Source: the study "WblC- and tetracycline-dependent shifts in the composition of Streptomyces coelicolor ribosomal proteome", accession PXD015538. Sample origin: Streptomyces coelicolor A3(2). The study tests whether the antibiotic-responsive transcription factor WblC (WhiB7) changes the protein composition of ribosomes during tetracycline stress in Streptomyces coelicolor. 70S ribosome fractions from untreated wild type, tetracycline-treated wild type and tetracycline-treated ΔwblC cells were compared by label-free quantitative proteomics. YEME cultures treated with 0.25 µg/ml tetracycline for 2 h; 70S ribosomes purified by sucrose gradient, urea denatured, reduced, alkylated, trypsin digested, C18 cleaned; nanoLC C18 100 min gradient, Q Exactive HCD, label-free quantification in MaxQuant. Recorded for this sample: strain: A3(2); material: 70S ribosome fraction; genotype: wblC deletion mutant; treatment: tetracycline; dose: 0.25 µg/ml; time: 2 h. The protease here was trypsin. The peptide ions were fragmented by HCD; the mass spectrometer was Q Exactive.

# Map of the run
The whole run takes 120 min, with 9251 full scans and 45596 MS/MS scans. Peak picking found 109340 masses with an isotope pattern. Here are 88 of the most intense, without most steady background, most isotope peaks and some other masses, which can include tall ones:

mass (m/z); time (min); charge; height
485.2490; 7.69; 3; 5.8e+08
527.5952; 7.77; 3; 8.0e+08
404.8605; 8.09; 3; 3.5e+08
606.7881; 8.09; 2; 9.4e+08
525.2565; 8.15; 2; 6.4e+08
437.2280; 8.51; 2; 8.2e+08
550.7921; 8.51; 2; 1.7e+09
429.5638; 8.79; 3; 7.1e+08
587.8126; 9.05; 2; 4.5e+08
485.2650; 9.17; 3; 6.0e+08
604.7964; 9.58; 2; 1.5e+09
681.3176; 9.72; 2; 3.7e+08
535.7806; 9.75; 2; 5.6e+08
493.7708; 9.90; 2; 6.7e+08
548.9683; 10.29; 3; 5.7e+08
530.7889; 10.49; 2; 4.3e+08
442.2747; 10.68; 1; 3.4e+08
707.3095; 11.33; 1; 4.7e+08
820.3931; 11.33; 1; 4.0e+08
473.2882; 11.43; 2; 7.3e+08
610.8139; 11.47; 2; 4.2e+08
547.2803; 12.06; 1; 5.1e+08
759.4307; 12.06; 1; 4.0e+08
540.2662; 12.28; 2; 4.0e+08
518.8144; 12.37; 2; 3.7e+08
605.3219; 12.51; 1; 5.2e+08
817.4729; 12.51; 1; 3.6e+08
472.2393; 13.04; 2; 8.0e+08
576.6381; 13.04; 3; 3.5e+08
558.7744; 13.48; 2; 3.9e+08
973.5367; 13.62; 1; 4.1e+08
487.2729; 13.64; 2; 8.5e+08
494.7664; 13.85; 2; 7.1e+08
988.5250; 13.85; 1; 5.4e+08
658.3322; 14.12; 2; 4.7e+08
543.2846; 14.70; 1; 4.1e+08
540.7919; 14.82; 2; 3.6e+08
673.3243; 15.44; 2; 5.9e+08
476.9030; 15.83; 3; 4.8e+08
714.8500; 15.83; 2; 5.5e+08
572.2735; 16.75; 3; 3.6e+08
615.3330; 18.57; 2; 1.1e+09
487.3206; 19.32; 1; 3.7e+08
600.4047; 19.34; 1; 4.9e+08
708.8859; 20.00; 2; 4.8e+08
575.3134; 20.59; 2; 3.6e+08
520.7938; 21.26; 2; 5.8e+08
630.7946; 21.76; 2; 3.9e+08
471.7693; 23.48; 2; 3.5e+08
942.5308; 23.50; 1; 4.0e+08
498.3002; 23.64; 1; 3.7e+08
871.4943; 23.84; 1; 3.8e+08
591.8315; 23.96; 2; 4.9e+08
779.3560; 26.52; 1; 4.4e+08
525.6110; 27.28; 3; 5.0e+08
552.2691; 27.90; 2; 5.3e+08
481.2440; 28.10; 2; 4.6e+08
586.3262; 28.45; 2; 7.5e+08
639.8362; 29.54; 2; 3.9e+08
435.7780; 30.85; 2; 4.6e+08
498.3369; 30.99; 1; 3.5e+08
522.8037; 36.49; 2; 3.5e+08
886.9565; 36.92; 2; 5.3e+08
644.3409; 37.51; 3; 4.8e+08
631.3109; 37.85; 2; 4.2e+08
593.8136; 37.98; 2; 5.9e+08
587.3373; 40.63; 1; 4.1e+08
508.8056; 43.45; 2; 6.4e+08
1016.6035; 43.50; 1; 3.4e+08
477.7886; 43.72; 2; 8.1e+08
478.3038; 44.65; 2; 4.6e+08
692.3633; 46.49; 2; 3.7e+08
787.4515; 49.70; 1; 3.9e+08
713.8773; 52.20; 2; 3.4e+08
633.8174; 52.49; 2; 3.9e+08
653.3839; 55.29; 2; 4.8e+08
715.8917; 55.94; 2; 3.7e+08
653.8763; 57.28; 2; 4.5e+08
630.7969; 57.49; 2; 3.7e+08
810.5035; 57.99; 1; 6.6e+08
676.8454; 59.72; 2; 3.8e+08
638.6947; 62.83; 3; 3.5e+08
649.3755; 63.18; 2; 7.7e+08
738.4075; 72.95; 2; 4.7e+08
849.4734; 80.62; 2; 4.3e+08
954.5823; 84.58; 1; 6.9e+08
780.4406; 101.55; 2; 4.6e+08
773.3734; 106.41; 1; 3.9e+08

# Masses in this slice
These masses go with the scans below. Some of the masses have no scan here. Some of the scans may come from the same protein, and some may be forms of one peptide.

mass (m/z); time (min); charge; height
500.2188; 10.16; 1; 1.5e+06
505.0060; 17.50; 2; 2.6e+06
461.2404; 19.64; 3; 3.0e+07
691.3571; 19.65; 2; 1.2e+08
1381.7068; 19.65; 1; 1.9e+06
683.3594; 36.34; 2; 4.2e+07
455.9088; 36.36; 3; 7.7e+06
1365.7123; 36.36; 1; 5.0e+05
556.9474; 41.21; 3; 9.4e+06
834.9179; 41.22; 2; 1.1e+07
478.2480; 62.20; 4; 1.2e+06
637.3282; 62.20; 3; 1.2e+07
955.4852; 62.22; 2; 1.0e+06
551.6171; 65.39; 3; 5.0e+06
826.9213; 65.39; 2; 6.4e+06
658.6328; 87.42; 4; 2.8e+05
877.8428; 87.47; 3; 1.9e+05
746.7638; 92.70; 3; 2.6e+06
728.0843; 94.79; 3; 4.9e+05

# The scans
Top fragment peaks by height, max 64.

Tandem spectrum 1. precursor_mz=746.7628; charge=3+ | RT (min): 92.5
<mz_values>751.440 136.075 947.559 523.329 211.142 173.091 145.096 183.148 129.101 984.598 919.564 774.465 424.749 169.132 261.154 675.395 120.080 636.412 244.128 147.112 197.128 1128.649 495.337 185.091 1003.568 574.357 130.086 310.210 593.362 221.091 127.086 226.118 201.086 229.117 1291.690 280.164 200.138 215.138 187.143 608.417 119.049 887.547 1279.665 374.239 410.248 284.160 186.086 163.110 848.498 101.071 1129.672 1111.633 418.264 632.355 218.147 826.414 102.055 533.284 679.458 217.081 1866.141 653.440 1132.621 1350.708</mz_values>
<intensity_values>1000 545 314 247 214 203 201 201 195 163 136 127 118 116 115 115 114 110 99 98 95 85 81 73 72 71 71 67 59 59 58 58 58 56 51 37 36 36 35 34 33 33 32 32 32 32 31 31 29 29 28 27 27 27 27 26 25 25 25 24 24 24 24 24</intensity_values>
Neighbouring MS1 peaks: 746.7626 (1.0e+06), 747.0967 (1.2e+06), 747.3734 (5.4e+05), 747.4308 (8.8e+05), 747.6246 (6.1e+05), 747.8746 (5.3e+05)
Matched peaks:
- y1 +K, 147.112
- y2 +N, 261.154
- y3 +I, 374.239
- y5 +SL, 574.357
- y6 +T, 675.395
- y7 +V, 774.465
- y8 +L, 887.547
- y9 +P, 984.598
- y11 +GS, 1128.649
- b3 +[+57.0215]-RPV, 410.248
- b4 +I, 523.329
- b5 +I, 636.412
- b6 +D, 751.440
- b7 +P, 848.498
- b7++, 424.749
- b8 +V, 947.559
- y1-H2O, 129.101
- y1-NH3, 130.086
- y2-NH3, 244.128
- y11-NH3, 1111.633
- a4, 495.337
- a5, 608.417
- a8, 919.564
- int(PV-CO), 169.132
- int(PL-CO), 183.148
- int(SP), 185.091
- int(PV), 197.128
- int(PL), 211.142
- int(YG), 221.091
- int(ID), 229.117
- int(PVI), 310.210
- imm Y, 136.075
Sequences that fit:
- [+57.0215]-RPVIIDPVYGSPLVTSLINK (70%)
Protein: Small ribosomal subunit protein uS7 (rspG, Q9L0K4), if the peptide is right

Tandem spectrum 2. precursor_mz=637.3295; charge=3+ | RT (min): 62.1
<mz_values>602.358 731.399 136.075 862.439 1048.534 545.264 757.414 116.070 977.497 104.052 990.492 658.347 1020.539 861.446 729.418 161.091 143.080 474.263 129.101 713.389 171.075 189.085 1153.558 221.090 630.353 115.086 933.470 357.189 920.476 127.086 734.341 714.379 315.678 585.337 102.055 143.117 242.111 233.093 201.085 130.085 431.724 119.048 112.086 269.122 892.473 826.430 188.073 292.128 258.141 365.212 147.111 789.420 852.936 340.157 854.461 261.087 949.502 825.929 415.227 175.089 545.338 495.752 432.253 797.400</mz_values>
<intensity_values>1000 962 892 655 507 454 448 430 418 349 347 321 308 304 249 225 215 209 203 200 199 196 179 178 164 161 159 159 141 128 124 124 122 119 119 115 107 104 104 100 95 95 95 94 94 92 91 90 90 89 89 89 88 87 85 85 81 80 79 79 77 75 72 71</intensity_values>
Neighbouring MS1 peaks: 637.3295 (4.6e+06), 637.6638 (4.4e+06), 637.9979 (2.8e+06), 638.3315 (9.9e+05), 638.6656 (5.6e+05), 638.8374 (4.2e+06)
Matched peaks:
- y1 +K, 147.111
- y3 +RE, 432.253
- y4 +L, 545.338
- y5 +G, 602.358
- y6 +E, 731.399
- y7 +M, 862.439
- y7++, 431.724
- y8 +A, 933.470
- y9 +G, 990.492
- y9++, 495.752
- y10 +Y, 1153.558
- y14++, 825.929
- y15++ +A, 861.446
- b2 +ST, 189.085
- b5 +AER, 545.264
- b6 +I, 658.347
- b7 +V, 757.414
- b8 +Y, 920.476
- b9 +G, 977.497
- b10 +A, 1048.534
- y1-H2O, 129.101
- y1-NH3, 130.085
- y2-H2O, 258.141
- y3-NH3, 415.227
- y6-H2O, 713.389
- y6-NH3, 714.379
- y15-NH3++, 852.936
- b2-H2O, 171.075
- b3-H2O, 242.111
- a2, 161.091
- a6, 630.353
- a7, 729.418
- a9, 949.502
- a10, 1020.539
- int(AE), 201.085
- int(YG), 221.090
- int(ME-CO), 233.093
- int(ME), 261.087
- int(YGA), 292.128
- imm E, 102.055
- imm M, 104.052
- imm R-NH3, 112.086
- imm Y, 136.075
- y14++ 13C, 826.430
Sequences that fit:
- STAERIVYGAMEGLREK (99%)
Protein: Small ribosomal subunit protein uS7 (rspG, Q9L0K4)

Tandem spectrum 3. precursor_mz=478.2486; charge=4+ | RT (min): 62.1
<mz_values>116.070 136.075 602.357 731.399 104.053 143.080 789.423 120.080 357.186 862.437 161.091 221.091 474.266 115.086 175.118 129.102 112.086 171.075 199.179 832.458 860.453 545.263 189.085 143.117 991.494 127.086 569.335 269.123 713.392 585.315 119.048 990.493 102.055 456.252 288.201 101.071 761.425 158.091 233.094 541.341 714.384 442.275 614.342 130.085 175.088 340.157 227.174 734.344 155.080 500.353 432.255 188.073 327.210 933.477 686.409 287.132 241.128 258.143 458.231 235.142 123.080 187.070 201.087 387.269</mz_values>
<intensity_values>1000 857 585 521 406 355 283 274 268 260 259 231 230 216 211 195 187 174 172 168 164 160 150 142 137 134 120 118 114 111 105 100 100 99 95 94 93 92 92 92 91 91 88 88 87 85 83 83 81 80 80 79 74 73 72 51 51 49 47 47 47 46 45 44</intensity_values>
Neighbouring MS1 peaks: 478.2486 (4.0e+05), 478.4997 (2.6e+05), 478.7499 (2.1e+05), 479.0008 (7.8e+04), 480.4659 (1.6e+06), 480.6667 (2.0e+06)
Same neutral mass as scan 2, at another charge and at about the same time. The peaks in common include scan 2's b2, b5, y3, y5, y6, y7, y8 and y9.
Matched peaks:
- y3 +REK, 432.255
- y5 +GL, 602.357
- y6 +E, 731.399
- y7 +M, 862.437
- y8 +A, 933.477
- y9 +G, 990.493
- b2 +ST, 189.085
- b5 +AER, 545.263
- y1-H2O, 129.102
- y1-NH3, 130.085
- y2-H2O, 258.143
- y6-H2O, 713.392
- y8-H2O++, 458.231
- b2-H2O, 171.075
- a2, 161.091
- int(GLR), 327.210
- int(AER), 357.186
- int(EGLR), 456.252
- imm E, 102.055
- imm M, 104.053
- imm R-NH3, 112.086
- imm Y, 136.075
Sequences that fit:
- STAERIVYGAMEGLREK (99%)
Protein: Small ribosomal subunit protein uS7 (rspG, Q9L0K4)

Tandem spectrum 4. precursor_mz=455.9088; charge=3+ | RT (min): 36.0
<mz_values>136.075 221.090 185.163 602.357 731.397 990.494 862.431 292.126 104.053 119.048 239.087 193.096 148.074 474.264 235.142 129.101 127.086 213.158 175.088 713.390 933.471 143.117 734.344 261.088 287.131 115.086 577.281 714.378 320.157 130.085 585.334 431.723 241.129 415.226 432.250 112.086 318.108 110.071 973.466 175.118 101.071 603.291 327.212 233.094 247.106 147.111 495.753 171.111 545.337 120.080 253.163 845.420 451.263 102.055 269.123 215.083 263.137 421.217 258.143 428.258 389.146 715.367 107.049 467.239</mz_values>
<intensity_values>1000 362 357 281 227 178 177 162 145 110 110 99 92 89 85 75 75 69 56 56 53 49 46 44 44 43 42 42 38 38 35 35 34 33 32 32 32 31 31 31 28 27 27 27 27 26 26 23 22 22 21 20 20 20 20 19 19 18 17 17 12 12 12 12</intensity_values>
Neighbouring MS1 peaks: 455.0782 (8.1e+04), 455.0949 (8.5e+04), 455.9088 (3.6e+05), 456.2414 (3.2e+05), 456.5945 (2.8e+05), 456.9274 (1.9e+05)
Relative to scan 3, this peptide measures about 544.26 Da lighter. Shared peaks include that scan's y3, y5, y6, y7, y8 and y9.
Matched peaks:
- y1 +K, 147.111
- y3 +RE, 432.250
- y4 +L, 545.337
- y5 +G, 602.357
- y6 +E, 731.397
- y7 +M, 862.431
- y7++, 431.723
- y8 +A, 933.471
- y8++, 467.239
- y9 +G, 990.494
- y9++, 495.753
- y10++ +Y, 577.281
- b2 +IV, 213.158
- y1-H2O, 129.101
- y1-NH3, 130.085
- y2-H2O, 258.143
- y5-NH3, 585.334
- y6-H2O, 713.390
- y6-NH3, 714.378
- y7-NH3, 845.420
- y9-NH3, 973.466
- b4-H2O, 415.226
- a2, 185.163
- int(GL-CO), 143.117
- int(GL), 171.111
- int(YG-CO), 193.096
- int(YG), 221.090
- int(ME-CO), 233.094
- int(VY-CO), 235.142
- int(ME), 261.088
- int(VY), 263.137
- int(YGA), 292.126
- int(MEG), 318.108
- int(VYG), 320.157
- int(GLR), 327.212
- int(GAME), 389.146
- imm E, 102.055
- imm M, 104.053
- imm R-NH3, 112.086
- imm Y, 136.075
Sequences that fit:
- IVYGAMEGLREK (99%)
Protein: Small ribosomal subunit protein uS7 (rspG, Q9L0K4)

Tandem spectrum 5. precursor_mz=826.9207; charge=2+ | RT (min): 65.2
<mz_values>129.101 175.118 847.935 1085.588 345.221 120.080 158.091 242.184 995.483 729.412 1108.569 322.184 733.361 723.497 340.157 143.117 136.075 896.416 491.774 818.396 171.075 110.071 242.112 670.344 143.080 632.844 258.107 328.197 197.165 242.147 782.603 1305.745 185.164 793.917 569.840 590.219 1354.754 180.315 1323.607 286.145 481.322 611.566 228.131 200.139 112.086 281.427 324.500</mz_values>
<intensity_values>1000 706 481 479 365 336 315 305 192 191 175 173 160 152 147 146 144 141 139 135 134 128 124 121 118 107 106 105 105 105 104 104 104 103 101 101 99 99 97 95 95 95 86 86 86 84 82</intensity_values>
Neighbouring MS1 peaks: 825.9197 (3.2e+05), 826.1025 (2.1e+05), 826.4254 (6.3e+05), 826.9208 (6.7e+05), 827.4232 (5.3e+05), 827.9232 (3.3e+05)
Compared with scan 3, the neutral mass is about 257.14 Da lighter. Shifted by that mass: scan 3's y3 to 175.118 (y1 here), y5 to 345.221 (y3 here), y9 to 733.361 (y7 here).
Matched peaks:
- y1 +R, 175.118
- y3 +GL, 345.221
- y7, 733.361
- y8 +Y, 896.416
- y9 +V, 995.483
- y10 +I, 1108.569
- y11++ +R, 632.844
- y1-NH3, 158.091
- y3-NH3, 328.197
- b2-H2O, 171.075
- b3-H2O, 242.112
- precursor-NH3++, 818.396
- imm R-NH3, 112.086
- imm Y, 136.075
Sequences that fit:
- STAERIVYGAMEGLR (99%)
Protein: Small ribosomal subunit protein uS7 (rspG, Q9L0K4)

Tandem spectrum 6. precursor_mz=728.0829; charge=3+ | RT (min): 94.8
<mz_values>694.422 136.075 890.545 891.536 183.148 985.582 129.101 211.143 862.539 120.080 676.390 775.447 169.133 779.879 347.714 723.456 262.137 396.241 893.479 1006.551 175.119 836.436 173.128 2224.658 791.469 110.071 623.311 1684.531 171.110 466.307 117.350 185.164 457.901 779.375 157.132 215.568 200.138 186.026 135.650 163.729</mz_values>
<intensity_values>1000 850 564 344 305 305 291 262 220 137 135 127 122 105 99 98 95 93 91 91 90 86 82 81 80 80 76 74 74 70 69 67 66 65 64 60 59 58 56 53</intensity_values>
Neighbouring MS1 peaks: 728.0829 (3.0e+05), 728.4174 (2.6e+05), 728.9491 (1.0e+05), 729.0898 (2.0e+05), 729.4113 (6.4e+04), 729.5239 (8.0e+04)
Matched peaks:
- y2 +N[+0.9840]K, 262.137
- y6, 676.390
- y7 +V, 775.447
- y9 +PL, 985.582
- b4, 466.307
- b6 +ID, 694.422
- b6++, 347.714
- b7 +P, 791.469
- b7++, 396.241
- b8 +V, 890.545
- y1-H2O, 129.101
- a8, 862.539
- int(PL-CO), 183.148
- int(PL), 211.143
- imm Y, 136.075
Sequences that fit:
- RPVIIDPVYGSPLVTSLIN[+0.9840]K (90%)
Protein: Small ribosomal subunit protein uS7 (rspG, Q9L0K4)

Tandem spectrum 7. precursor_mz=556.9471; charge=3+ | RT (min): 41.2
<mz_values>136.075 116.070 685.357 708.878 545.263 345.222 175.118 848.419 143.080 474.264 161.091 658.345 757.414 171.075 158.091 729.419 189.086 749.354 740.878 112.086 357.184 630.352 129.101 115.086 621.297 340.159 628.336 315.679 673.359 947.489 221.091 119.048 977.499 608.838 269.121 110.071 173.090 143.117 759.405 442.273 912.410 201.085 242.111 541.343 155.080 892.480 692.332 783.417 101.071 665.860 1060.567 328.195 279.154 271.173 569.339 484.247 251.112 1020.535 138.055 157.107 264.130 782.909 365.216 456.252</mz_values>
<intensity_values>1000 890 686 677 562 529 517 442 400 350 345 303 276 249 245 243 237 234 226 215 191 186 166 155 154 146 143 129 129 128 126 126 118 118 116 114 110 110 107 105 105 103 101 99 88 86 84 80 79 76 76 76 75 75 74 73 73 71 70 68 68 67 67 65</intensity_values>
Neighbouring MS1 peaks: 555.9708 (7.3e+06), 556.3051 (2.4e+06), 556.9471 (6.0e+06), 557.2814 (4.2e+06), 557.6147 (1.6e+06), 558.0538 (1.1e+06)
Against scan 5, the neutral mass is about 15.99 Da heavier. The peaks in common include scan 5's y1 and y3. Moved by the same mass: scan 5's y7 to 749.354, y8 to 912.410.
Matched peaks:
- y1 +R, 175.118
- y3 +GL, 345.222
- y4 +E, 474.264
- y5 +M[+15.9949], 621.297
- y6 +A, 692.332
- y7 +G, 749.354
- y8 +Y, 912.410
- y13++, 740.878
- b2 +ST, 189.086
- b5 +AER, 545.263
- b6 +I, 658.345
- b7 +V, 757.414
- b9 +YG, 977.499
- y1-H2O, 157.107
- y1-NH3, 158.091
- y2-NH3, 271.173
- y3-NH3, 328.195
- y4-H2O, 456.252
- y6-CH4SO, 628.336
- y7-CH4SO, 685.357
- y8-CH4SO, 848.419
- y9-CH4SO, 947.489
- y10-CH4SO, 1060.567
- y13-CH4SO++, 708.878
- b2-H2O, 171.075
- b3-H2O, 242.111
- b5-H2O++, 264.130
- a2, 161.091
- a6, 630.352
- a7, 729.419
- int(TA-H2O), 155.080
- int(TA), 173.090
- int(AE), 201.085
- int(YG), 221.091
- int(AER), 357.184
- imm R-NH3, 112.086
- imm Y, 136.075
Sequences that fit:
- STAERIVYGAM[+15.9949]EGLR (99%)
Protein: Small ribosomal subunit protein uS7 (rspG, Q9L0K4)

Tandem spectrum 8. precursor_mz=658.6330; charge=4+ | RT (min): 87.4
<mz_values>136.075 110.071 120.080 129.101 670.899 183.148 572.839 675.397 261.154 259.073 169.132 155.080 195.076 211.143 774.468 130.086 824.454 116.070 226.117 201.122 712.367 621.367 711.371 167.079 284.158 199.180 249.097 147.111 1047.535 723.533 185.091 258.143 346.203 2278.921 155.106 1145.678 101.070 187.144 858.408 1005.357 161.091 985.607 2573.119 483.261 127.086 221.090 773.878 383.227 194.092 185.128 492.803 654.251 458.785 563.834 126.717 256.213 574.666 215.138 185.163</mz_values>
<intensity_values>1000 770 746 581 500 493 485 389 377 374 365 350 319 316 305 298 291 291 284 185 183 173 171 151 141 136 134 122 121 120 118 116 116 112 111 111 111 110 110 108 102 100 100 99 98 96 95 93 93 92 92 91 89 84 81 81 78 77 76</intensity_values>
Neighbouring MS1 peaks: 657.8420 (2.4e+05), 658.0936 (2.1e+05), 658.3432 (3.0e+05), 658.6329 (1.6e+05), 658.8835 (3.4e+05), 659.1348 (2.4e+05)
Matched peaks:
- y1 +K, 147.111
- y2 +N, 261.154
- y6, 675.397
- y7 +V, 774.468
- y9++ +PL, 492.803
- b2 +GP, 155.080
- b3 +A, 226.117
- b9++, 458.785
- b11++ +ID, 572.839
- b12++ +P, 621.367
- b13++ +V, 670.899
- b16++ +YGS, 824.454
- y1-H2O, 129.101
- y1-NH3, 130.086
- b11-H2O++, 563.834
- a2, 127.086
- imm Y, 136.075
Sequences that fit:
- GPAPKRPVIIDPVYGSPLVTSLINK (90%)
Protein: Small ribosomal subunit protein uS7 (rspG, Q9L0K4)

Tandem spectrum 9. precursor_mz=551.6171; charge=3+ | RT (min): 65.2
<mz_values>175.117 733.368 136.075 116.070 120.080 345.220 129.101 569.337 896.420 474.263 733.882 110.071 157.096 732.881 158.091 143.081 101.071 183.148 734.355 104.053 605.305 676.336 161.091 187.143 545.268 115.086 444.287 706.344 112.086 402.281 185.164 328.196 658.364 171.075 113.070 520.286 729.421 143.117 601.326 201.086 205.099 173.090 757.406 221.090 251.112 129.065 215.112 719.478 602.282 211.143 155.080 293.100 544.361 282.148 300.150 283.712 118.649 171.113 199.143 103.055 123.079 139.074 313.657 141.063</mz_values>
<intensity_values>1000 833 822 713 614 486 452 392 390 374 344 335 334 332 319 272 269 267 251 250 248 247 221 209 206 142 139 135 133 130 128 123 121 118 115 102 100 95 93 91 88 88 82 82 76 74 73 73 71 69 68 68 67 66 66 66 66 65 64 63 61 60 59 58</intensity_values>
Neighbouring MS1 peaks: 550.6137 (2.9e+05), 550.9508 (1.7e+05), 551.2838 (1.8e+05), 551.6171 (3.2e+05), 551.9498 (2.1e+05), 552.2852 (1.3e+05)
Same neutral mass as scan 5, at another charge and at about the same time. The peaks in common include that scan's y1, y3, y7 and y8.
Matched peaks:
- y1 +R, 175.117
- y3 +GL, 345.220
- y4 +E, 474.263
- y5 +M, 605.305
- y6 +A, 676.336
- y7 +G, 733.368
- y8 +Y, 896.420
- y13++, 732.881
- b5, 545.268
- b6 +I, 658.364
- b7 +V, 757.406
- y1-NH3, 158.091
- y3-NH3, 328.196
- b2-H2O, 171.075
- a2, 161.091
- a7, 729.421
- int(GA-CO), 101.071
- int(GA), 129.065
- int(GL-CO), 143.117
- int(TA-H2O), 155.080
- int(GL), 171.113
- int(TA), 173.090
- int(AE), 201.086
- int(YG), 221.090
- imm M, 104.053
- imm R-NH3, 112.086
- imm Y, 136.075
Sequences that fit:
- STAERIVYGAMEGLR (99%)
Protein: Small ribosomal subunit protein uS7 (rspG, Q9L0K4)

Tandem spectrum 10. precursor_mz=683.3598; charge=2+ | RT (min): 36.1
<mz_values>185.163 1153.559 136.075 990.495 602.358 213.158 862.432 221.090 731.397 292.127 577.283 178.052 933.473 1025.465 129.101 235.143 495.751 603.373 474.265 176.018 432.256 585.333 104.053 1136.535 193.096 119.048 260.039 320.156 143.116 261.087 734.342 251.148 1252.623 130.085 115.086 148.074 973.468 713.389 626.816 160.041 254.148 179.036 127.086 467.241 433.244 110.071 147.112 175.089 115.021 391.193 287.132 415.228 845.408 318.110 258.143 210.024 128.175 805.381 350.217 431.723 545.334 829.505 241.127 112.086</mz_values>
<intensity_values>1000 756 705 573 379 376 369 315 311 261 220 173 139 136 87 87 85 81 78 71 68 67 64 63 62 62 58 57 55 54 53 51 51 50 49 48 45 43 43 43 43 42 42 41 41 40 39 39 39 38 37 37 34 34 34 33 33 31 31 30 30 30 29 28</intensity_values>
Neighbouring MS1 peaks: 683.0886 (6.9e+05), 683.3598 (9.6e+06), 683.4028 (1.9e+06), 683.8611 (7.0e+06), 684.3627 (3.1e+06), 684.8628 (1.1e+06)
Same neutral mass as scan 4, in a different charge state and at about the same time. The peaks in common include scan 4's y6, y7, y7++, y8, y8++, y9, y9++ and y10++.
Matched peaks:
- y1 +K, 147.112
- y3 +RE, 432.256
- y4 +L, 545.334
- y5 +G, 602.358
- y6 +E, 731.397
- y7 +M, 862.432
- y7++, 431.723
- y8 +A, 933.473
- y8++, 467.241
- y9 +G, 990.495
- y9++, 495.751
- y10 +Y, 1153.559
- y10++, 577.283
- y11 +V, 1252.623
- y11++, 626.816
- b2 +IV, 213.158
- b4 +YG, 433.244
- y1-H2O, 129.101
- y1-NH3, 130.085
- y2-H2O, 258.143
- y5-NH3, 585.333
- y6-H2O, 713.389
- y7-NH3, 845.408
- y9-NH3, 973.468
- y10-NH3, 1136.535
- b4-H2O, 415.228
- a2, 185.163
- int(YG-CO), 193.096
- int(YG), 221.090
- int(ME), 261.087
- int(YGA), 292.127
- int(MEG), 318.110
- int(VYG), 320.156
- int(VYGA), 391.193
- imm M, 104.053
- imm R-NH3, 112.086
- imm Y, 136.075
Sequences that fit:
- IVYGAMEGLREK (99%)
Protein: Small ribosomal subunit protein uS7 (rspG, Q9L0K4)

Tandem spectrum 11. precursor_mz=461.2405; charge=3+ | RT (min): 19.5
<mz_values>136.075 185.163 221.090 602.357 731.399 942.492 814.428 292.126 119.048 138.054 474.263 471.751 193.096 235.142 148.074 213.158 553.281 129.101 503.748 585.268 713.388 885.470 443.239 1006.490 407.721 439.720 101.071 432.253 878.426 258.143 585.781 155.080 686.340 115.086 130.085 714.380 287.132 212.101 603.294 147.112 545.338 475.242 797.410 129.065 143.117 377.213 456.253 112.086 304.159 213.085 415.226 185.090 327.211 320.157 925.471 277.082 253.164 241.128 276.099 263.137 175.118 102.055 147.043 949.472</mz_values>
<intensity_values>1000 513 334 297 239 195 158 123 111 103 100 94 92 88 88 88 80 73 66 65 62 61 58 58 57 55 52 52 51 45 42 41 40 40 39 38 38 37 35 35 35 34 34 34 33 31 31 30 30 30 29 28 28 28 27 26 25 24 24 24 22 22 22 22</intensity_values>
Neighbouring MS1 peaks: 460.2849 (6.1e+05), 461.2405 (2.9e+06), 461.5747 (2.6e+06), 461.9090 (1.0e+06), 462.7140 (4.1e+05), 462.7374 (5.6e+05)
Against scan 10, the neutral mass is about 15.99 Da heavier. Shared peaks include scan 10's b2, y1, y3, y4, y5 and y6. Shifted by that mass, divided by the ion's charge: that scan's y7 to 878.426, y7++ to 439.720, y8 to 949.472, y8++ to 475.242, y9 to 1006.490.
Matched peaks:
- y1 +K, 147.112
- y3 +RE, 432.253
- y4 +L, 545.338
- y5 +G, 602.357
- y6 +E, 731.399
- y7 +M[+15.9949], 878.426
- y7++, 439.720
- y8 +A, 949.472
- y8++, 475.242
- y9 +G, 1006.490
- y9++, 503.748
- b2 +IV, 213.158
- y1-H2O, 129.101
- y1-NH3, 130.085
- y2-H2O, 258.143
- y6-H2O, 713.388
- y7-CH4SO++, 407.721
- y8-CH4SO, 885.470
- y8-CH4SO++, 443.239
- y9-CH4SO, 942.492
- y9-CH4SO++, 471.751
- b4-H2O, 415.226
- a2, 185.163
- int(GA-CO), 101.071
- int(GA), 129.065
- int(YG-CO), 193.096
- int(YG), 221.090
- int(VY-CO), 235.142
- int(VY), 263.137
- int(GAM[+15.9949]), 276.099
- int(M[+15.9949]E), 277.082
- int(YGA), 292.126
- int(VYG), 320.157
- int(GLR), 327.211
- int(EGLR), 456.253
- imm E, 102.055
- imm R-NH3, 112.086
- imm Y, 136.075
Sequences that fit:
- IVYGAM[+15.9949]EGLREK (99%)
Protein: Small ribosomal subunit protein uS7 (rspG, Q9L0K4)

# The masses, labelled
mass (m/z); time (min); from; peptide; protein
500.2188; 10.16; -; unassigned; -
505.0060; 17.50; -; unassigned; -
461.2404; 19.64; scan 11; IVYGAM[+15.9949]EGLREK; rspG
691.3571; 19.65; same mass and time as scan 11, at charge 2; IVYGAM[+15.9949]EGLREK; rspG
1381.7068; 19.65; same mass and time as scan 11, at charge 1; IVYGAM[+15.9949]EGLREK; rspG
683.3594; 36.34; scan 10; IVYGAMEGLREK; rspG
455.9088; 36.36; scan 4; IVYGAMEGLREK; rspG
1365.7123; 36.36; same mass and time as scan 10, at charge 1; IVYGAMEGLREK; rspG
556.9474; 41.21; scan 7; STAERIVYGAM[+15.9949]EGLR; rspG
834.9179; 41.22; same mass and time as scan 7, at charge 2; STAERIVYGAM[+15.9949]EGLR; rspG
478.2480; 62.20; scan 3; STAERIVYGAMEGLREK; rspG
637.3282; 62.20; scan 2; STAERIVYGAMEGLREK; rspG
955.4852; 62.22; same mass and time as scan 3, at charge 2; STAERIVYGAMEGLREK; rspG
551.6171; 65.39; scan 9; STAERIVYGAMEGLR; rspG
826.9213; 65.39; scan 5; STAERIVYGAMEGLR; rspG
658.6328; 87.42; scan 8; GPAPKRPVIIDPVYGSPLVTSLINK; rspG
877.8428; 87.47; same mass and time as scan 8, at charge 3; GPAPKRPVIIDPVYGSPLVTSLINK; rspG
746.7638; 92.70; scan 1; [+57.0215]-RPVIIDPVYGSPLVTSLINK (uncertain); rspG, if the peptide is right
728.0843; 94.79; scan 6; RPVIIDPVYGSPLVTSLIN[+0.9840]K; rspG

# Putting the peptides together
- Scans 2, 3, 4, 5, 6, 7, 8, 9, 10 and 11: 5 peptides of Small ribosomal subunit protein uS7 (rspG, Q9L0K4). These scans cover residues 5-29 and 37-53 of its 156 residues. Scan 1 may belong here too.